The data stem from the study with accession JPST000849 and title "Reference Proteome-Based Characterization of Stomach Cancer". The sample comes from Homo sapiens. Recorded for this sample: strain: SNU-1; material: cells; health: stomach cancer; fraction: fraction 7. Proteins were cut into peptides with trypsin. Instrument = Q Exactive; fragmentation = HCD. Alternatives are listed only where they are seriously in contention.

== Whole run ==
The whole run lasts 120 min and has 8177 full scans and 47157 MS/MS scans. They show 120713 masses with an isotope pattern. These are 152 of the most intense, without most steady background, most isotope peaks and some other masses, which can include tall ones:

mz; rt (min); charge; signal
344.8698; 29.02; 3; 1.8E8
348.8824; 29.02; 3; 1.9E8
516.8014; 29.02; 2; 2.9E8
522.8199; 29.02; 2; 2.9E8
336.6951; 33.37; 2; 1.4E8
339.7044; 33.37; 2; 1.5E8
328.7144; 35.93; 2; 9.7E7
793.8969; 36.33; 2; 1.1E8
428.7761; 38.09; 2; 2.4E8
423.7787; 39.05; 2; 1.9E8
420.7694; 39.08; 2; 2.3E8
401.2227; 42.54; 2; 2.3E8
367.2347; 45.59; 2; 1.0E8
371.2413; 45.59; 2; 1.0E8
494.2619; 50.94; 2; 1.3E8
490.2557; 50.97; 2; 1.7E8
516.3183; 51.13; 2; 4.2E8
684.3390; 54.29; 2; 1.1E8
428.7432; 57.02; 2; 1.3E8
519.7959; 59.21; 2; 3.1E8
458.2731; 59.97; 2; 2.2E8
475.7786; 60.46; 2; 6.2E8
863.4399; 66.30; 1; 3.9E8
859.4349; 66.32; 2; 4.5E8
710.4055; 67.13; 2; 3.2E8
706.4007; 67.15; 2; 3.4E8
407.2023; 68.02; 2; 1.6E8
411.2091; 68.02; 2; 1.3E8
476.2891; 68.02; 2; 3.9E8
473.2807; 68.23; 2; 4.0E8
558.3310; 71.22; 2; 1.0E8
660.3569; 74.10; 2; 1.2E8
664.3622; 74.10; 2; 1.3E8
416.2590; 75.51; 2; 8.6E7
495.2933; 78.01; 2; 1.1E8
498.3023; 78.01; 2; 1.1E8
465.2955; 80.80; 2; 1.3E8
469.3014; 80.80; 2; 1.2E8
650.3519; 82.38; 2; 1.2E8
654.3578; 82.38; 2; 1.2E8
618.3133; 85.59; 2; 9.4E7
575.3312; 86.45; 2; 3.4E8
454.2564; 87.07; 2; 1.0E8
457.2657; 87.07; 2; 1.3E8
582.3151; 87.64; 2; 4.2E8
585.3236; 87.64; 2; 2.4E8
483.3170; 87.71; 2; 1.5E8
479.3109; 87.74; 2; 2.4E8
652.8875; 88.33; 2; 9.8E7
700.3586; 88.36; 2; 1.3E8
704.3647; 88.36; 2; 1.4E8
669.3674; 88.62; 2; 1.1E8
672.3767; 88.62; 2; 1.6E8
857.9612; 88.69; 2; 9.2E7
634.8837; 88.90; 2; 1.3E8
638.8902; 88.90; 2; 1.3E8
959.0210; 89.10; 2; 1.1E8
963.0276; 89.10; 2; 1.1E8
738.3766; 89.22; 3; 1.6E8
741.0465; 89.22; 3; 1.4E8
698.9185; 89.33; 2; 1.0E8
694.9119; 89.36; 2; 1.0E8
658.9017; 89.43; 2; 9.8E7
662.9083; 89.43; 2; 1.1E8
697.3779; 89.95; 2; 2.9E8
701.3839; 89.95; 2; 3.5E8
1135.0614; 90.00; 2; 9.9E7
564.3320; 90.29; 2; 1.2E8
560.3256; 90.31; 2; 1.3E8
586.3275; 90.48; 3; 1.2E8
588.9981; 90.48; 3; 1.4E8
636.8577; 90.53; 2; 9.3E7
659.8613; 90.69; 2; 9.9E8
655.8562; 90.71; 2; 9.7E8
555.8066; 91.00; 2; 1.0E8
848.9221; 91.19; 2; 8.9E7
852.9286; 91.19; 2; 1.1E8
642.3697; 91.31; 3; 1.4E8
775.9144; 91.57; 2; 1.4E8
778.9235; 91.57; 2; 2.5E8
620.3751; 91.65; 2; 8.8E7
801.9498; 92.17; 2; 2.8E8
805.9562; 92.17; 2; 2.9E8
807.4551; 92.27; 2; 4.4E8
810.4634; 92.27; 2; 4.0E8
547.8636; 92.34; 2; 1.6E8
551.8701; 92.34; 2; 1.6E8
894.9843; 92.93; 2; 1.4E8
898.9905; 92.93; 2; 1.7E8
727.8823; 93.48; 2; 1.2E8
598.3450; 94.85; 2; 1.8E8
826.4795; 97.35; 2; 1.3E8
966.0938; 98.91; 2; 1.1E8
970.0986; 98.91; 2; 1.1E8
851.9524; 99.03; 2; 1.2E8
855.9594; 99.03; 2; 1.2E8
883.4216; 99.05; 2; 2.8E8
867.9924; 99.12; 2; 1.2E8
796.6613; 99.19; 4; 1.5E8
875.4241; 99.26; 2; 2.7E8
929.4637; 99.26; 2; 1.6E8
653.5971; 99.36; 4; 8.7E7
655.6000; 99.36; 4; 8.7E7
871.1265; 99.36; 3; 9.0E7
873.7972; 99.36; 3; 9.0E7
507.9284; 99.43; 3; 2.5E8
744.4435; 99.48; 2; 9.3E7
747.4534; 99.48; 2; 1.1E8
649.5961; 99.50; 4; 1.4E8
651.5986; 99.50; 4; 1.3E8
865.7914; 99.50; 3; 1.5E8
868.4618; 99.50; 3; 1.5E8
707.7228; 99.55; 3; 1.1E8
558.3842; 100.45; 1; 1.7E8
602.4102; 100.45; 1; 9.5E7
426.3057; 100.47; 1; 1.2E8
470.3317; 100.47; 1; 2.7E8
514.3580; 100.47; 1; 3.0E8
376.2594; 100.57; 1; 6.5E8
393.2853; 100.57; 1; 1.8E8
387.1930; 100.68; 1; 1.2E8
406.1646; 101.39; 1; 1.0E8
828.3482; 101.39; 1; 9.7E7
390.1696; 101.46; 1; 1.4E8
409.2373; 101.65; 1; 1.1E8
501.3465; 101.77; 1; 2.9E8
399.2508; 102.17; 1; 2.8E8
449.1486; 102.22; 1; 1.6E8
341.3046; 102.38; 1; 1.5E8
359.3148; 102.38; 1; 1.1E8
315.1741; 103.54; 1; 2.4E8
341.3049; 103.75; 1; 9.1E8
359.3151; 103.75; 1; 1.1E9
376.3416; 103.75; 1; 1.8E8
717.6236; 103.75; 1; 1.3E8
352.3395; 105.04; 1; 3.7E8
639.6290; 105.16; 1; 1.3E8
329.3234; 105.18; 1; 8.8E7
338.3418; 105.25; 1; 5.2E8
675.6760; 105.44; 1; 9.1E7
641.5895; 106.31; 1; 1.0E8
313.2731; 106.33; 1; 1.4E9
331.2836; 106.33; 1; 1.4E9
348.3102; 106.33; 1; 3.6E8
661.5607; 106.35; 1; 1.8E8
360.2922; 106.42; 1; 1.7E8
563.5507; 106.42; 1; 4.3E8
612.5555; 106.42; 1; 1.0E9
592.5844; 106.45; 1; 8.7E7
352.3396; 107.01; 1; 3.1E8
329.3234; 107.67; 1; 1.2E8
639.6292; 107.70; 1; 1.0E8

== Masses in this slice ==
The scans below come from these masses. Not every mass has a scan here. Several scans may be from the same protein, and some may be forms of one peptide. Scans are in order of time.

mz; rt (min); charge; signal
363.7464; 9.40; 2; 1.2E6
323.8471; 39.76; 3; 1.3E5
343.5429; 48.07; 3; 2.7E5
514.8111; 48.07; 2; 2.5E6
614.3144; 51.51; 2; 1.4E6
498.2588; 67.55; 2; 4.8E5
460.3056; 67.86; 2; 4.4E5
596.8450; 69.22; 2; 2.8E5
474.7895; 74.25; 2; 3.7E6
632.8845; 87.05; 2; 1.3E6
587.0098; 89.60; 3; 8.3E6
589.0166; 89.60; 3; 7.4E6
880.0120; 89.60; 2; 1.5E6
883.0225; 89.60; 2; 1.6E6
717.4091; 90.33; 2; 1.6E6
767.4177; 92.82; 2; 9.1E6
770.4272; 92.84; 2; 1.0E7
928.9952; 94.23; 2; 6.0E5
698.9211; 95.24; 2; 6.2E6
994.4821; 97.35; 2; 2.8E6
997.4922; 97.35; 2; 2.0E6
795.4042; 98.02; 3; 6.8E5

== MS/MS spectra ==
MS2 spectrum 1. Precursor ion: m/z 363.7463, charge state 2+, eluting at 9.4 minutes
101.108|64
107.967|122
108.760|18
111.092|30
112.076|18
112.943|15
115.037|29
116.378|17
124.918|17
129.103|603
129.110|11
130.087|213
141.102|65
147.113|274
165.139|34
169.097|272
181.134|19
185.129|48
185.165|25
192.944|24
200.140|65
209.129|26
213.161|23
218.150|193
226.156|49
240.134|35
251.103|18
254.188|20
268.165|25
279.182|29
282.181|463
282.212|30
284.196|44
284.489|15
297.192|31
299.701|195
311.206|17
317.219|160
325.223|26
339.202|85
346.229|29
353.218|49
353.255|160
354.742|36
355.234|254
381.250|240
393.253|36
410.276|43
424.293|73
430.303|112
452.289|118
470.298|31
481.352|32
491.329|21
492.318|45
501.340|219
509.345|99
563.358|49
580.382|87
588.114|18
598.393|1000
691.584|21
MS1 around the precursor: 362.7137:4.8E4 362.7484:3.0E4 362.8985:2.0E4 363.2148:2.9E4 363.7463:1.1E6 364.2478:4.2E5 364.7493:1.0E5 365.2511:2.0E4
Fragment annotation: y1 +K 147.113 | y2 +A 218.150 | y3 +V 317.219 | y4 +L 430.303 | y5 +A 501.340 | y6 +P 598.393 | y6²⁺ 299.701 | b2 +KP 226.156 | b3 +A 297.192 | b4 +L 410.276 | b5 +V 509.345 | b6 +A 580.382 | y1-H2O 129.103 | y1-NH3 130.087 | y2-H2O 200.140 | b2-NH3 209.129 | b3-H2O 279.182 | b4-NH3 393.253 | b5-NH3 492.318 | b6-NH3 563.358 | b6-NH3²⁺ 282.181 | a1 101.108 | a5 481.352 | parent-H2O²⁺ 354.742 | parent-NH3²⁺ 355.234 | int(PA-CO) 141.102 | int(PA) 169.097 | int(AL) 185.129 | int(LV-CO) 185.165 | int(LV) 213.161 | int(ALV) 284.196 | int(PALV) 381.250 | int(PALVA) 452.289
Proposed peptide: KPALVAK
Posterior probability: 0.99
Close rivals: none close
Protein: Elongation factor 1-delta (EEF1D, P29692) (or a close relative)

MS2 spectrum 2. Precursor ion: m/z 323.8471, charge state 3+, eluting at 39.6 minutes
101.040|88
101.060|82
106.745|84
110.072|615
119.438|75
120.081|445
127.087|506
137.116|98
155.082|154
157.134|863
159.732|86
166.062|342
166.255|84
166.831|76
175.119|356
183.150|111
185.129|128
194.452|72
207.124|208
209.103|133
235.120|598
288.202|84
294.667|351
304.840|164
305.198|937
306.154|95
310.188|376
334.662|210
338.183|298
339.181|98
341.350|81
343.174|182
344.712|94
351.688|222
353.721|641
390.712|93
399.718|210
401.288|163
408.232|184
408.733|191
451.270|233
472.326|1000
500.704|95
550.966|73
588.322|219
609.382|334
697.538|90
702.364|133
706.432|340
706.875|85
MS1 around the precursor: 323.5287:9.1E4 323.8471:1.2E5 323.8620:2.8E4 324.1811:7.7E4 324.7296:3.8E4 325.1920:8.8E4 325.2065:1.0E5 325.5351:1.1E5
Fragment annotation: y1 +R 175.119 | y2 +Y 338.183 | y3 +L 451.270 | y4 +H 588.322 | y4²⁺ 294.667 | y5 +N 702.364 | y5²⁺ 351.688 | y6²⁺ +L 408.232 | y7³⁺ +P 304.840 | b2 +GP 155.082 | y5-NH3²⁺ 343.174 | y6-NH3²⁺ 399.718 | a2 127.087 | imm. H 110.072 | y6²⁺ M+1 408.733
Proposed peptide: GPLNHLYR
Posterior probability: 0.99
Close rivals: none close
Protein: Protein zwilch homolog (ZWILCH, Q9H900)

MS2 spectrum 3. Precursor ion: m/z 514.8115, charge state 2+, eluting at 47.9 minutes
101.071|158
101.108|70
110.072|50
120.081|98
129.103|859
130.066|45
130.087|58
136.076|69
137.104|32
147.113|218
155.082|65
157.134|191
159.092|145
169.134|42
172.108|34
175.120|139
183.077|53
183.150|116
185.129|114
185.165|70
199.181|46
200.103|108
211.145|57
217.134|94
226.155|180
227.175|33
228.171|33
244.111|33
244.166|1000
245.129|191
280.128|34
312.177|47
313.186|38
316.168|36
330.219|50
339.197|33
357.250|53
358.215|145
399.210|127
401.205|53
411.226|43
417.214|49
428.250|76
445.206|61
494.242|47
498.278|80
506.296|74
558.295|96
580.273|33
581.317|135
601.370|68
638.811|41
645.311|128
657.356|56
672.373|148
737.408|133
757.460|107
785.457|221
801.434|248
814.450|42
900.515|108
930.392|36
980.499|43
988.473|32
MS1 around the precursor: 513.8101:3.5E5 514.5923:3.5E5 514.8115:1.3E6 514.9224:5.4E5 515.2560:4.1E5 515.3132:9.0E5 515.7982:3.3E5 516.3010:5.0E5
Fragment annotation: y1 +K 147.113 | y2 +P 244.166 | y3 +I 357.250 | y5 +PF 601.370 | y8 +VEA 900.515 | b2 +KV 228.171 | b4 +EA 428.250 | b6 +PF 672.373 | b7 +I 785.457 | y1-H2O 129.103 | y1-NH3 130.087 | y2-H2O 226.155 | b2-NH3 211.145 | b4-NH3 411.226 | a1 101.108 | a7 757.460 | parent-NH3²⁺ 506.296 | int(APF) 316.168 | int(PFI) 358.215 | int(EAPF) 445.206 | imm. F 120.081
Proposed peptide: KVEAPFIPK
Posterior probability: 0.99
Close rivals: none close
Protein: cAMP-dependent protein kinase catalytic subunit alpha (PRKACA, P17612) (or a close relative)

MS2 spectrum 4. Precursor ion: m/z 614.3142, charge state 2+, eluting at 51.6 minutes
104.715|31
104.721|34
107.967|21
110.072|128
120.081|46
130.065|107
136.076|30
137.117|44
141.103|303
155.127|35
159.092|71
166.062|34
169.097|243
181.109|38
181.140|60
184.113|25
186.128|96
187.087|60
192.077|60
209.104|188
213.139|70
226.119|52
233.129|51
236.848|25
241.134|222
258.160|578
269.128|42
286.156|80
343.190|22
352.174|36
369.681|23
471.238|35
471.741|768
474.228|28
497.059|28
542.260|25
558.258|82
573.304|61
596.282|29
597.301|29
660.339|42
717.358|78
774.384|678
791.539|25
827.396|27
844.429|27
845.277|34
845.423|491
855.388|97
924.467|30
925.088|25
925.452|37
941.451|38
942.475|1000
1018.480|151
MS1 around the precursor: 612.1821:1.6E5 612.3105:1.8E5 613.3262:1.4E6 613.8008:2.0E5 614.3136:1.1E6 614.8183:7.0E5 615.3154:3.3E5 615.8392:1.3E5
Fragment annotation: y1 +R[+6.0201] 181.140 | y5 573.304 | y6 +S 660.339 | y7 +G 717.358 | y8 +G 774.384 | y9 +A 845.423 | y10 +P 942.475 | y10²⁺ 471.741 | b2 +WV 286.156 | y10-H2O 924.467 | y10-NH3 925.452 | a2 258.160 | int(PA-CO) 141.103 | int(PA) 169.097 | int(PAG) 226.119 | imm. F 120.081 | imm. W 159.092
Proposed peptide: WVPAGGSTGFSR[+6.0201]
Posterior probability: 0.99
Close rivals: none close
Protein: Protein enabled homolog (ENAH, Q8N8S7)

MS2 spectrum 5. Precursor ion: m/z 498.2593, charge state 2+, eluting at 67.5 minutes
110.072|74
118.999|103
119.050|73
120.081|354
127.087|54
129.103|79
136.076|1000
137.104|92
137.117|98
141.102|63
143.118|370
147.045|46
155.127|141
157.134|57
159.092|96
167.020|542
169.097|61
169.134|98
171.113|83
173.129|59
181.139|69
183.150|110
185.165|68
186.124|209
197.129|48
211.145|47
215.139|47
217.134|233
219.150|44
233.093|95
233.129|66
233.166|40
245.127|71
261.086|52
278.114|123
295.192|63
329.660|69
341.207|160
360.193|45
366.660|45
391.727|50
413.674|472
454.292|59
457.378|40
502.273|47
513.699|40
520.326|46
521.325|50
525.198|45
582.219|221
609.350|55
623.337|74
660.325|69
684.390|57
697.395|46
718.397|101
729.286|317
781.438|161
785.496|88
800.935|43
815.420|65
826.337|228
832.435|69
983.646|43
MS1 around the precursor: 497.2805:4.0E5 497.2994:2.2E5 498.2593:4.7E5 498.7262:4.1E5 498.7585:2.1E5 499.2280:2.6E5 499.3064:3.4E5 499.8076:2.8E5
Fragment annotation: y1 +K[+8.0142] 155.127 | y2 +W 341.207 | y3 +L 454.292 | y5 +YT 718.397 | y6 +N 832.435 | b2 +YN 278.114 | y1-H2O 137.117 | y6-NH3 815.420 | b2-NH3 261.086 | b4-NH3 525.198 | imm. Y 136.076 | imm. W 159.092
Proposed peptide: YNYTLWK[+8.0142]
Posterior probability: 0.80
Close rivals: something else (confidence 0.20)
Protein: Protein TASOR (TASOR, Q9UK61), if the peptide is right

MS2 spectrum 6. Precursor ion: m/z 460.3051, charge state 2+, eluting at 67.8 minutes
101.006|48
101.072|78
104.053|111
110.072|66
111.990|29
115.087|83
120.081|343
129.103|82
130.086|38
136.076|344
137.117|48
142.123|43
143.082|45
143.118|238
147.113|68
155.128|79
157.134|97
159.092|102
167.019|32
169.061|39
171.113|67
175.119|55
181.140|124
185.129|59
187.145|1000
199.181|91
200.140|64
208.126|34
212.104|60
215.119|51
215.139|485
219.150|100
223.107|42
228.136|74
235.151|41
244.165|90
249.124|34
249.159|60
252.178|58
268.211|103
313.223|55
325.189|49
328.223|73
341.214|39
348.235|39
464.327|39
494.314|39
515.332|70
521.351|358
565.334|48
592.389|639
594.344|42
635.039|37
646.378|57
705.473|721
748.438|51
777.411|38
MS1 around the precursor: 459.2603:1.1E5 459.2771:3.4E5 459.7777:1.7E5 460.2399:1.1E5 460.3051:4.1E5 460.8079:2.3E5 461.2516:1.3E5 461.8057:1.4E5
Fragment annotation: y1 +R[+6.0201] 181.140 | y2 +A 252.178 | y4 +VI 464.327 | y5 +G 521.351 | y6 +A 592.389 | y7 +L 705.473 | b2 +TL 215.139 | b3 +L 328.223 | y2-NH3 235.151 | y3-NH3 348.235 | a2 187.145 | int(LA-CO) 157.134 | int(LA) 185.129 | int(AGV) 228.136
Proposed peptide: TLLAGVIAR[+6.0201]
Posterior probability: 0.99
Close rivals: none close
Protein: Peroxisomal ATPase PEX1 (PEX1, O43933)

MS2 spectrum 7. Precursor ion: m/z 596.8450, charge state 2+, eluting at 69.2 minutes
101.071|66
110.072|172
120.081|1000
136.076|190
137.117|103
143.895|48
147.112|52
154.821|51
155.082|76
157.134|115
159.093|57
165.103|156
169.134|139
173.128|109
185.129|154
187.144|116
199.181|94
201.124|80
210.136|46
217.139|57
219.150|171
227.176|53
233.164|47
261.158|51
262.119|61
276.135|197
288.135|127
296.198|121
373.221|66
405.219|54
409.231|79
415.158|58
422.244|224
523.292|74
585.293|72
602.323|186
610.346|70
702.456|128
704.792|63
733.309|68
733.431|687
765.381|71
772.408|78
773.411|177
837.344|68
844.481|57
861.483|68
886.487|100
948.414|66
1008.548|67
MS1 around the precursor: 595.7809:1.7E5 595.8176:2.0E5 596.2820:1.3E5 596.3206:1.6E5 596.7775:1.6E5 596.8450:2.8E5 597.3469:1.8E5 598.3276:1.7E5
Fragment annotation: y4 422.244 | y5 +T 523.292 | y7 +PL 733.431 | y8 +Q 861.483 | y9 +F 1008.548 | b2 +AL 185.129 | y4-NH3 405.219 | a2 157.134 | imm. Q 101.071 | imm. F 120.081
Proposed peptide: ALFQPLTPGSR[+6.0201]
Posterior probability: 0.99
Close rivals: none close
Protein: Protein TASOR (TASOR, Q9UK61)

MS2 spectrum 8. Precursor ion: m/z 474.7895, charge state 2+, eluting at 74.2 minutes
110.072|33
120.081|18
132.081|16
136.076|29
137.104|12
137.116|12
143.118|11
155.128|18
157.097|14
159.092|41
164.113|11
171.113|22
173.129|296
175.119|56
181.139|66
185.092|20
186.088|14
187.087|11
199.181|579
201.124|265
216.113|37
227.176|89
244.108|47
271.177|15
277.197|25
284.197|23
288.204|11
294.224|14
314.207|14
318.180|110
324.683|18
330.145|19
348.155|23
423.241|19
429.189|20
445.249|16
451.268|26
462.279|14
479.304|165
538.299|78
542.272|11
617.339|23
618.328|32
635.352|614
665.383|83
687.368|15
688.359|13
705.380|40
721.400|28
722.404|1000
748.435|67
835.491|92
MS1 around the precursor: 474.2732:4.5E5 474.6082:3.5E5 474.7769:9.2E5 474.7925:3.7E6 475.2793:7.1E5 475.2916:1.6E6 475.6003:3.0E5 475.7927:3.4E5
Fragment annotation: y1 +R[+6.0201] 181.139 | y2 +I 294.224 | y4 +GQ 479.304 | y5 +W 665.383 | y6 +G 722.404 | y7 +I 835.491 | b2 +LI 227.176 | b3 +G 284.197 | y1-NH3 164.113 | y2-NH3 277.197 | y4-NH3 462.279 | y5-NH3²⁺ 324.683 | y6-NH3 705.380 | a2 199.181 | int(IG-CO) 143.118 | int(IG) 171.113 | int(GQ) 186.088 | int(GW-CO) 216.113 | int(GW) 244.108 | int(GWGQ) 429.189 | imm. W 159.092
Proposed peptide: LIGWGQIR[+6.0201]
Posterior probability: 0.99
Close rivals: none close
Protein: Eukaryotic translation initiation factor 2 subunit 3B (EIF2S3B, Q2VIR3) (or a close relative)

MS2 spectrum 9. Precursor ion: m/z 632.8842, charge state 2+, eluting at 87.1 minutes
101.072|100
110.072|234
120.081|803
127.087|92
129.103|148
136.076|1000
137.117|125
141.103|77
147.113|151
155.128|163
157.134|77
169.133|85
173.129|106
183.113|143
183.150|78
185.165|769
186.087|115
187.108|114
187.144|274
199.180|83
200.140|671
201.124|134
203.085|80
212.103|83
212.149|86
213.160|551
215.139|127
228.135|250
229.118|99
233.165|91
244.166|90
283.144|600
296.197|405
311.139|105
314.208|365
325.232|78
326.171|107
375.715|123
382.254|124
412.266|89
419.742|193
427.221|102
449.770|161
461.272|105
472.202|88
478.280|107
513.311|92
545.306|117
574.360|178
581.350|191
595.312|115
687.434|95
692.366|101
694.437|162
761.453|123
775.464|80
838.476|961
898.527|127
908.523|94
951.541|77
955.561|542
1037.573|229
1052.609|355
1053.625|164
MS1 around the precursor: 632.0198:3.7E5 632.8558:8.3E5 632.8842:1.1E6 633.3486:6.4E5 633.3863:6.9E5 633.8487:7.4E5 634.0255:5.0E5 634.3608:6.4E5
Fragment annotation: y1 +K[+8.0142] 155.128 | y3 +VA 325.232 | y4 +S 412.266 | y5 +T 513.311 | y8 +PDI 838.476 | y8²⁺ 419.742 | y10 +TL 1052.609 | b2 +LV 213.160 | b3 +T 314.208 | y1-H2O 137.117 | b3-H2O 296.197 | a2 185.165 | int(LPD) 326.171 | int(TLPD) 427.221
Proposed peptide: LVTLPDITSVAK[+8.0142]
Posterior probability: 0.99
Close rivals: none close
Protein: Serine dehydratase-like (SDSL, Q96GA7)

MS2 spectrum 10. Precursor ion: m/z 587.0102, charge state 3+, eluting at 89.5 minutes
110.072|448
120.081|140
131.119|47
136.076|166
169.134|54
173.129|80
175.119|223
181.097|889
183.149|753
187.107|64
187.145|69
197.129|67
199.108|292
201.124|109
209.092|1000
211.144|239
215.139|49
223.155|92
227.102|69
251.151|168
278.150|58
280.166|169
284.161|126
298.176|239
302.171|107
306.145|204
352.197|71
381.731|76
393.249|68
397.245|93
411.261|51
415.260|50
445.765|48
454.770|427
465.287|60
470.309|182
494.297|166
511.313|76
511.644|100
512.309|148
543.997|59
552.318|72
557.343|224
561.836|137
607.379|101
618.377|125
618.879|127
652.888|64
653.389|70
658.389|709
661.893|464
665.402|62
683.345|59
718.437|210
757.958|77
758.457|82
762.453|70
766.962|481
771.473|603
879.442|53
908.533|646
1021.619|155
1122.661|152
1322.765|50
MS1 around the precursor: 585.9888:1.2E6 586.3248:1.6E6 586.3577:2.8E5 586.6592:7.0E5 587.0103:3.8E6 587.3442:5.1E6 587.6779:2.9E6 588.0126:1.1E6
Fragment annotation: y1 +R 175.119 | y4 +PVV 470.309 | y5 +S 557.343 | y6 +T 658.389 | y7 +L 771.473 | y8 +H 908.533 | y8²⁺ 454.770 | y9 +I 1021.619 | y9²⁺ 511.313 | y10 +T 1122.661 | y10²⁺ 561.836 | y11²⁺ +L 618.377 | y12²⁺ +S 661.893 | y13²⁺ +L 718.437 | y14²⁺ +P 766.962 | y14³⁺ 511.644 | y15³⁺ +P 543.997 | b2 +EP 227.102 | y8-H2O²⁺ 445.765 | y12-H2O²⁺ 652.888 | y14-H2O²⁺ 757.958 | b2-H2O 209.092 | b3-H2O 306.145 | a2 199.108 | int(PV-CO) 169.134 | int(LS-CO) 173.129 | int(PL-CO) 183.149 | int(LT-CO) 187.145 | int(PV) 197.129 | int(LS) 201.124 | int(PL) 211.144 | int(LT) 215.139 | int(IH-CO) 223.155 | int(IH) 251.151 | int(PLS-H2O) 280.166 | int(SPV) 284.161 | int(PLS) 298.176 | int(SLT) 302.171 | int(TIH) 352.197 | int(PLSL) 411.261 | int(PLSLT) 512.309 | imm. H 110.072 | y11²⁺ M+1 618.879 | y12-H2O²⁺ M+1 653.389 | y14-H2O²⁺ M+1 758.457
Proposed peptide: EPPLSLTIHLTSPVVR
Posterior probability: 0.99
Close rivals: none close
Protein: Interleukin enhancer-binding factor 3 (ILF3, Q12906)

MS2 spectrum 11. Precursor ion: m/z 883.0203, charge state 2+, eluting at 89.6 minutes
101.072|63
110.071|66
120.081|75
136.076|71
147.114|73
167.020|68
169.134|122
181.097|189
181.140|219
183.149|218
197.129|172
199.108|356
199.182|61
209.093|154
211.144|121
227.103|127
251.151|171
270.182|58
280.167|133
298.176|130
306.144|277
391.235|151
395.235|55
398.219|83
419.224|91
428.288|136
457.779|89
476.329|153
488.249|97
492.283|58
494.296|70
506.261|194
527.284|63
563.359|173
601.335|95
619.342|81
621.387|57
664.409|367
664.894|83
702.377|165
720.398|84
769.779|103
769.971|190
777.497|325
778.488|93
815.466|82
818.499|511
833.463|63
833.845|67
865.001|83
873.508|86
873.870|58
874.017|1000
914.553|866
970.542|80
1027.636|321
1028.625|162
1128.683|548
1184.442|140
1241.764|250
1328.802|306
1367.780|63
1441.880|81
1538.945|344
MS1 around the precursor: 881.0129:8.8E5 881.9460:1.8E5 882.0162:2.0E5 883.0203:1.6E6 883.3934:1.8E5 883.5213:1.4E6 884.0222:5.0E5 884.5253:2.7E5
Against scan 10, the neutral mass is about 6.02 Da heavier. Shared peaks include that scan's b2. Shifted by that mass: that scan's y1 to 181.140, y4 to 476.329, y5 to 563.359, y6 to 664.409, y7 to 777.497.
Fragment annotation: y1 +R[+6.0201] 181.140 | y4 +PVV 476.329 | y5 +S 563.359 | y6 +T 664.409 | y7 +L 777.497 | y8 +H 914.553 | y8²⁺ 457.779 | y9 +I 1027.636 | y10 +T 1128.683 | y11 +L 1241.764 | y11²⁺ 621.387 | y12 +S 1328.802 | y13 +L 1441.880 | y14 +P 1538.945 | y14²⁺ 769.971 | y15²⁺ +P 818.499 | b2 +EP 227.103 | b2-H2O 209.093 | b3-H2O 306.144 | b4-H2O 419.224 | b5-H2O 506.261 | b6-H2O 619.342 | b7-H2O 720.398 | b9-H2O 970.542 | a2 199.108 | parent-H2O²⁺ 874.017 | int(PV-CO) 169.134 | int(PL-CO) 183.149 | int(PV) 197.129 | int(PL) 211.144 | int(IH) 251.151 | int(PLS-H2O) 280.167 | int(PLS) 298.176 | imm. H 110.071
Proposed peptide: EPPLSLTIHLTSPVVR[+6.0201]
Posterior probability: 0.99
Close rivals: none close
Protein: Interleukin enhancer-binding factor 3 (ILF3, Q12906)

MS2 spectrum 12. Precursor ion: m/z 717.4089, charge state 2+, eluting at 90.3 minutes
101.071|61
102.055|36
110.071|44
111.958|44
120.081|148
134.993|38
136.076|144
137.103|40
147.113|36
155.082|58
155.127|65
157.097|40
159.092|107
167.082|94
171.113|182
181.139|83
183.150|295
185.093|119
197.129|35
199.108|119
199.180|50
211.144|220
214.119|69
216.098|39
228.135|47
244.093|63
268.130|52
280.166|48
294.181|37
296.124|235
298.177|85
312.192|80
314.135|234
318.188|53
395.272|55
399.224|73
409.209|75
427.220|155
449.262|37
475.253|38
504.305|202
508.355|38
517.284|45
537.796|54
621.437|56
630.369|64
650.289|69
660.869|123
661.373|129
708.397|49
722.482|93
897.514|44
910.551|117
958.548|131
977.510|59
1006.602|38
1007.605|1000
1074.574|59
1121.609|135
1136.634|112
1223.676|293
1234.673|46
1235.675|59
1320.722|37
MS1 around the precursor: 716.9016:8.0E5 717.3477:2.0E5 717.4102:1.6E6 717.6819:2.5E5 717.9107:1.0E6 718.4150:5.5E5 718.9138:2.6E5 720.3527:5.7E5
Fragment annotation: y1 +R[+6.0201] 181.139 | y3 +TI 395.272 | y4 +L 508.355 | y5 +L 621.437 | y6 +T 722.482 | y8 +GM 910.551 | y9 +P 1007.605 | y9²⁺ 504.305 | y10 +E 1136.634 | y11 +S 1223.676 | y12 +P 1320.722 | y12²⁺ 660.869 | b2 +LP 211.144 | b3 +S 298.177 | b4 +E 427.220 | b3-H2O 280.166 | b4-H2O 409.209 | b12-H2O 1235.675 | a2 183.150 | a4 399.224 | int(PG) 155.082 | int(PS-CO) 157.097 | int(PS-H2O) 167.082 | int(PS) 185.093 | int(PSE-H2O) 296.124 | int(PSE) 314.135 | imm. E 102.055 | y12²⁺ M+1 661.373
Proposed peptide: LPSEPGMTLLTIR[+6.0201]
Posterior probability: 0.99
Close rivals: none close
Protein: Axin interactor, dorsalization-associated protein (AIDA, Q96BJ3)

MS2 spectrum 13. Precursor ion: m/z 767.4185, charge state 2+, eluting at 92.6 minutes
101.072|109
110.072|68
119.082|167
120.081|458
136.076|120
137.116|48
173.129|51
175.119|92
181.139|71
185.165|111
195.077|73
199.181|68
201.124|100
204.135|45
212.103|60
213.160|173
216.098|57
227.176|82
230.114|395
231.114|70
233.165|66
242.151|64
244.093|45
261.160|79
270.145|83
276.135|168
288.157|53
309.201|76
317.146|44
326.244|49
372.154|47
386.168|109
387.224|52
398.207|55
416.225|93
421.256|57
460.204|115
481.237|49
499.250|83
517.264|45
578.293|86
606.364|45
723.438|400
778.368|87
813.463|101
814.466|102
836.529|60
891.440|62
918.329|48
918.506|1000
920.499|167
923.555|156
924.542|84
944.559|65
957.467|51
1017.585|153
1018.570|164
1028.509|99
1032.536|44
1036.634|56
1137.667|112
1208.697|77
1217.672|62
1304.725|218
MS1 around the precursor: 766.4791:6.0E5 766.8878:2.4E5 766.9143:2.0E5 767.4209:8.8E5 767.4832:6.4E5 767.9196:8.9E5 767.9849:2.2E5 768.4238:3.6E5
Fragment annotation: y1 +R 175.119 | y3 +FV 421.256 | y8 918.506 | y12 1304.725 | b2 +TQ 230.114 | b3 +S 317.146 | b5 +SL 517.264 | b2-H2O 212.103 | b4-H2O 386.168 | b5-H2O 499.250 | int(SSL-H2O) 270.145 | int(SSL) 288.157 | int(SSLV) 387.224 | imm. Q 101.072 | imm. F 120.081
Proposed peptide: TQSSLVPALTDFVR
Posterior probability: 0.90
Close rivals: none close
Protein: Protein CutA (CUTA, O60888)

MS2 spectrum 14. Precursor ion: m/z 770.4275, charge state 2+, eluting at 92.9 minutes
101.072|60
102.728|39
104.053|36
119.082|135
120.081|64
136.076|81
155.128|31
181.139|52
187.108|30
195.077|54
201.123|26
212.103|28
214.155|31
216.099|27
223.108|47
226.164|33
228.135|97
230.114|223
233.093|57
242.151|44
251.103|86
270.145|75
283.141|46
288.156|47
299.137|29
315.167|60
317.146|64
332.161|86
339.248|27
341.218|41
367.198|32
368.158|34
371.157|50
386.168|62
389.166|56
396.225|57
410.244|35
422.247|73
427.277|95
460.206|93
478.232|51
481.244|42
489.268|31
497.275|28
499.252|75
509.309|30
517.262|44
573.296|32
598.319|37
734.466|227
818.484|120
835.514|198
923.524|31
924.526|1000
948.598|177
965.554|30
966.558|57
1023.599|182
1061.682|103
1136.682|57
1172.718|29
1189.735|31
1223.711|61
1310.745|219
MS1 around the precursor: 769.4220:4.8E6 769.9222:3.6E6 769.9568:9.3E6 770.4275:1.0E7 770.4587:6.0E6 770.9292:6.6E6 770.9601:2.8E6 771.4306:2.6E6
Compared with scan 13, the neutral mass is about 6.02 Da heavier. Shared peaks include scan 13's b2, b3 and b5. Shifted by that mass: that scan's y1 to 181.139, y3 to 427.277, y8 to 924.526, y12 to 1310.745.
Fragment annotation: y1 +R[+6.0201] 181.139 | y3 +FV 427.277 | y8 924.526 | y9 +V 1023.599 | y10 +L 1136.682 | y11 +S 1223.711 | y12 +S 1310.745 | b2 +TQ 230.114 | b3 +S 317.146 | b5 +SL 517.262 | b2-H2O 212.103 | b3-H2O 299.137 | b4-H2O 386.168 | b5-H2O 499.252 | b6-H2O 598.319 | a5 489.268 | int(SL) 201.123 | int(QS) 216.099 | int(SSL-H2O) 270.145 | int(SSL) 288.156 | imm. Q 101.072 | imm. F 120.081
Proposed peptide: TQSSLVPALTDFVR[+6.0201]
Posterior probability: 0.99
Close rivals: none close
Protein: Protein CutA (CUTA, O60888)

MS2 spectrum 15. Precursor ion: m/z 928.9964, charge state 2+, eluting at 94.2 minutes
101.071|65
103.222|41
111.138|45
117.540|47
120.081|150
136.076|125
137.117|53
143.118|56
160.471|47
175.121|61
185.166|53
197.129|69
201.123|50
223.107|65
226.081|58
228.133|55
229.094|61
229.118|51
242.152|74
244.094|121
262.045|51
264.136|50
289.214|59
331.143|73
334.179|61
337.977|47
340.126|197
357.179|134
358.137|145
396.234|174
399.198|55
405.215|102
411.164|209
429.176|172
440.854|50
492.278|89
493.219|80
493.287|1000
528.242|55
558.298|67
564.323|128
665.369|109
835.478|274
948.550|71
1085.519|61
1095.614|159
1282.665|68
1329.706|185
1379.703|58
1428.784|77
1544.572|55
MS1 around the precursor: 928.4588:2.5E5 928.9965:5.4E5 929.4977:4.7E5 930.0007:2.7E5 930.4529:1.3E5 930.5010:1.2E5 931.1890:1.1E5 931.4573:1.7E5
Fragment annotation: y4 396.234 | y5 +P 493.287 | y6 +A 564.323 | y7 +T 665.369 | y9 +GL 835.478 | y10 +L 948.550 | y11 +F 1095.614 | y13 +YA 1329.706 | y14 +V 1428.784 | b2 +EN 244.094 | b3 +N 358.137 | b4 +A 429.176 | b5 +V 528.242 | y1-H2O 137.117 | b2-H2O 226.081 | b3-H2O 340.126 | b4-H2O 411.164 | int(NN) 229.094 | int(AVY) 334.179 | int(NNAV) 399.198 | int(AVYA) 405.215 | imm. F 120.081 | imm. Y 136.076
Proposed peptide: ENNAVYAFLGLTAPPGSK[+8.0142]
Posterior probability: 0.90
Close rivals: none close
Protein: Adapter SH3BGRL (SH3BGRL, O75368)

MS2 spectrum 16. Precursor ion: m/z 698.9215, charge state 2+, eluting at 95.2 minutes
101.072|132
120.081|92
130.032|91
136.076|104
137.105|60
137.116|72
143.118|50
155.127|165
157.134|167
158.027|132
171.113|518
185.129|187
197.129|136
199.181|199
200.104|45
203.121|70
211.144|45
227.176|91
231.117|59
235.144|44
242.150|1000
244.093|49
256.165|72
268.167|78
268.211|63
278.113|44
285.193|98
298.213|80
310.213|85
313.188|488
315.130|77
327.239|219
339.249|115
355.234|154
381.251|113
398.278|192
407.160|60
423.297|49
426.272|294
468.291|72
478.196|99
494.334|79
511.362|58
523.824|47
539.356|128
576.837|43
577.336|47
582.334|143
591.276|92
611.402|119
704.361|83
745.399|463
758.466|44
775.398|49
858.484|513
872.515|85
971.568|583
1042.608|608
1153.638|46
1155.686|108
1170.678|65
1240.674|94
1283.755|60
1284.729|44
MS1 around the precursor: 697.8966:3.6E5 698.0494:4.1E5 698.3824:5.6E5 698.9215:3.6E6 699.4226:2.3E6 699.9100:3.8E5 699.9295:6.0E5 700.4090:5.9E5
Fragment annotation: y1 +K[+8.0142] 155.127 | y5 611.402 | y6 +F 758.466 | y7 +N 872.515 | y9 +AV 1042.608 | y10 +Q 1170.678 | y11 +L 1283.755 | b2 +IL 227.176 | b3 +Q 355.234 | b4 +A 426.272 | y1-H2O 137.116 | y10-NH3²⁺ 577.336 | a2 199.181 | a3 327.239 | a4 398.278 | int(LQA) 313.188 | imm. Q 101.072 | imm. F 120.081
Proposed peptide: ILQAVNFPFLVK[+8.0142]
Posterior probability: 0.90
Close rivals: none close
Protein: cAMP-dependent protein kinase catalytic subunit alpha (PRKACA, P17612)

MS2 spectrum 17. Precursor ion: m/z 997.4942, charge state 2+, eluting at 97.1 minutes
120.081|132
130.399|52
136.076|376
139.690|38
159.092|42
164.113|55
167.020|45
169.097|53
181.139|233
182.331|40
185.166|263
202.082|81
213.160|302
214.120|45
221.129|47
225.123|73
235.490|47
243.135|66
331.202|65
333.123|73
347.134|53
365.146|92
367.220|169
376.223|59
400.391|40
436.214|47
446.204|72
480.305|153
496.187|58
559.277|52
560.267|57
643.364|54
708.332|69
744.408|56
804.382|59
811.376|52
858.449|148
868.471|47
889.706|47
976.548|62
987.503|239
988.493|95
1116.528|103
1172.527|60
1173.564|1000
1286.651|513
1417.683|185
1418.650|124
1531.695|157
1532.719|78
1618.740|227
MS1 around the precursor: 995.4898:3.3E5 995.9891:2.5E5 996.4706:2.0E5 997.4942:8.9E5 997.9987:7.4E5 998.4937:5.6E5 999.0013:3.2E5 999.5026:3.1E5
Fragment annotation: y1 +R[+6.0201] 181.139 | y2 +W 367.220 | y3 +L 480.305 | y4 +Y 643.364 | y5 +T 744.408 | y6 +N 858.449 | y7 +E 987.503 | y8 +E 1116.528 | y9 +G 1173.564 | y10 +L 1286.651 | y11 +M 1417.683 | y13 +SN 1618.740 | b2 +VL 213.160 | b3 +Y 376.223 | b6 +SNM 708.332 | y1-NH3 164.113 | b5-H2O 559.277 | b5-NH3 560.267 | b7-NH3 804.382 | a2 185.166 | parent-H2O²⁺ 988.493 | int(SN) 202.082 | int(SNM) 333.123 | int(YSN-H2O) 347.134 | int(YSN) 365.146 | int(SNML) 446.204 | int(YSNM) 496.187 | imm. Y 136.076 | imm. W 159.092
Proposed peptide: VLYSNMLGEENTYLWR[+6.0201]
Posterior probability: 0.99
Close rivals: none close
Protein: Solute carrier family 25 member 3 (SLC25A3, Q00325)

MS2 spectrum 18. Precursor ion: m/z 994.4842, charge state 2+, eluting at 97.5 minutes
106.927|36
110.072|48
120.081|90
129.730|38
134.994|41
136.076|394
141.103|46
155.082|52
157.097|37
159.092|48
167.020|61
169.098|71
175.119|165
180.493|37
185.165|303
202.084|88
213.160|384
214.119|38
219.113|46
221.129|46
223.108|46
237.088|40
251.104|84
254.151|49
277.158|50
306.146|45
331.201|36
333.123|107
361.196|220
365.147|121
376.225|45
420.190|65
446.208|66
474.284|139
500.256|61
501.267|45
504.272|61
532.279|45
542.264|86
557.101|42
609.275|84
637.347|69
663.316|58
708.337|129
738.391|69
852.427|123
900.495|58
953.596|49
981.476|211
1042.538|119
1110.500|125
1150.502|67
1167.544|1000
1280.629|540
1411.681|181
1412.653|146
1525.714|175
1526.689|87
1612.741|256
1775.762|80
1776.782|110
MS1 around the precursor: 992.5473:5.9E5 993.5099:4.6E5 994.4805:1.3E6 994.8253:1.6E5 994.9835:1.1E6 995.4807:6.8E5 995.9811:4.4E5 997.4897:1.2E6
Relative to scan 17, this peptide measures about 6.02 Da lighter. The peaks in common include scan 17's b2, b3 and b6. Shifted by that mass: that scan's y1 to 175.119, y2 to 361.196, y3 to 474.284, y4 to 637.347, y5 to 738.391.
Fragment annotation: y1 +R 175.119 | y2 +W 361.196 | y3 +L 474.284 | y4 +Y 637.347 | y5 +T 738.391 | y6 +N 852.427 | y7 +E 981.476 | y8 +E 1110.500 | y9 +G 1167.544 | y10 +L 1280.629 | y11 +M 1411.681 | y12 +N 1525.714 | y13 +S 1612.741 | b2 +VL 213.160 | b3 +Y 376.225 | b6 +SNM 708.337 | y9-NH3 1150.502 | a2 185.165 | int(SN) 202.084 | int(YS-CO) 223.108 | int(YS) 251.104 | int(SNM) 333.123 | int(YSN) 365.147 | int(SNML) 446.208 | imm. Y 136.076 | imm. W 159.092
Proposed peptide: VLYSNMLGEENTYLWR
Posterior probability: 0.99
Close rivals: none close
Protein: Solute carrier family 25 member 3 (SLC25A3, Q00325)

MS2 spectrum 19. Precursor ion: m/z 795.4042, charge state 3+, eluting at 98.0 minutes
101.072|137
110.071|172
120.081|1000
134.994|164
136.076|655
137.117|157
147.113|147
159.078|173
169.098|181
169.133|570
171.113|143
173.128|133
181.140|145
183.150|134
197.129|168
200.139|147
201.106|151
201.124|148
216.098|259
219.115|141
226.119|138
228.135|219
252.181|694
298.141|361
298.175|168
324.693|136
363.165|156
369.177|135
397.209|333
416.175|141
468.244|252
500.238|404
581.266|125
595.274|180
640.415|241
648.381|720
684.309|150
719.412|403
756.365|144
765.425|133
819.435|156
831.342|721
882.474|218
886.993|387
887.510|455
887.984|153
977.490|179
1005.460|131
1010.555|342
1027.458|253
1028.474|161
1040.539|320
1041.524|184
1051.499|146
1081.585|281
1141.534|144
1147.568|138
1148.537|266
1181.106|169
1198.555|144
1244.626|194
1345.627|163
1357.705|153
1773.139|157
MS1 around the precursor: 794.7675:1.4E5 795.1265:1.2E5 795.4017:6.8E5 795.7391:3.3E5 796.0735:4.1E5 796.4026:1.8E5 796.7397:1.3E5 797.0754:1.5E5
Fragment annotation: y2 +PK[+8.0142] 252.181 | y6 648.381 | y6²⁺ 324.693 | y7 +A 719.412 | y8 +Y 882.474 | y10 +GT 1040.539 | y12 +GF 1244.626 | y13 +L 1357.705 | b2 +LN 228.135 | b6 684.309 | b7 +M[+15.9949] 831.342 | b7²⁺ 416.175 | b9 +PV 1027.458 | y1-H2O 137.117 | a2 200.139 | int(PAE) 298.141 | int(GFGT) 363.165 | int(APAE) 369.177 | int(PAEV) 397.209 | imm. H 110.071 | imm. F 120.081 | imm. Y 136.076
Proposed peptide: LNDGHFM[+15.9949]PVLGFGTYAPAEVPK[+8.0142]
Posterior probability: 0.90
Close rivals: none close
Protein: Aldo-keto reductase family 1 member C1 (AKR1C1, Q04828) (or a close relative)

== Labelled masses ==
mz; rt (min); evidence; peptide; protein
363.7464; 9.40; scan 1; KPALVAK; EEF1D (or a close relative)
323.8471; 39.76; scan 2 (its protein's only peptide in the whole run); GPLNHLYR; ZWILCH (rests on one peptide)
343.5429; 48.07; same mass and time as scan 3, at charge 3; KVEAPFIPK; PRKACA (or a close relative)
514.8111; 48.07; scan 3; KVEAPFIPK; PRKACA (or a close relative)
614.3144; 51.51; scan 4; WVPAGGSTGFSR[+6.0201]; ENAH
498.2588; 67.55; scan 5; YNYTLWK[+8.0142] (uncertain); TASOR, if the peptide is right
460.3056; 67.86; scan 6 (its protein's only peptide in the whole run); TLLAGVIAR[+6.0201]; PEX1 (rests on one peptide)
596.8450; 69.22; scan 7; ALFQPLTPGSR[+6.0201]; TASOR
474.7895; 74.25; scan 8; LIGWGQIR[+6.0201]; EIF2S3B (or a close relative)
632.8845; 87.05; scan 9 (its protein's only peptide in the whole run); LVTLPDITSVAK[+8.0142]; SDSL (rests on one peptide)
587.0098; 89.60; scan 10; EPPLSLTIHLTSPVVR; ILF3
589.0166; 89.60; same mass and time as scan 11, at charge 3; EPPLSLTIHLTSPVVR[+6.0201]; ILF3
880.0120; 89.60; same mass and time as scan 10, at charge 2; EPPLSLTIHLTSPVVR; ILF3
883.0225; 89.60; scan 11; EPPLSLTIHLTSPVVR[+6.0201]; ILF3
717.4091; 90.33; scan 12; LPSEPGMTLLTIR[+6.0201]; AIDA
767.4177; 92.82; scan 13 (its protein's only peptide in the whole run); TQSSLVPALTDFVR; CUTA (rests on one peptide)
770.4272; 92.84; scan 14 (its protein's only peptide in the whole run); TQSSLVPALTDFVR[+6.0201]; CUTA (rests on one peptide)
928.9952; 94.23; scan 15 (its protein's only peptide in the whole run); ENNAVYAFLGLTAPPGSK[+8.0142]; SH3BGRL (rests on one peptide)
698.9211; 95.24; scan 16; ILQAVNFPFLVK[+8.0142]; PRKACA
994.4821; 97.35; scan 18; VLYSNMLGEENTYLWR; SLC25A3
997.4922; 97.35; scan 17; VLYSNMLGEENTYLWR[+6.0201]; SLC25A3
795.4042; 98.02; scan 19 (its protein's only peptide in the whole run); LNDGHFM[+15.9949]PVLGFGTYAPAEVPK[+8.0142]; AKR1C1 (or a close relative) (rests on one peptide)

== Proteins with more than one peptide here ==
- Scans 3 and 16: 2 peptides of cAMP-dependent protein kinase catalytic subunit alpha (PRKACA, P17612). These scans cover residues 95-106 and 310-318 of its 351 residues. 1 of the peptides could also come from a close relative.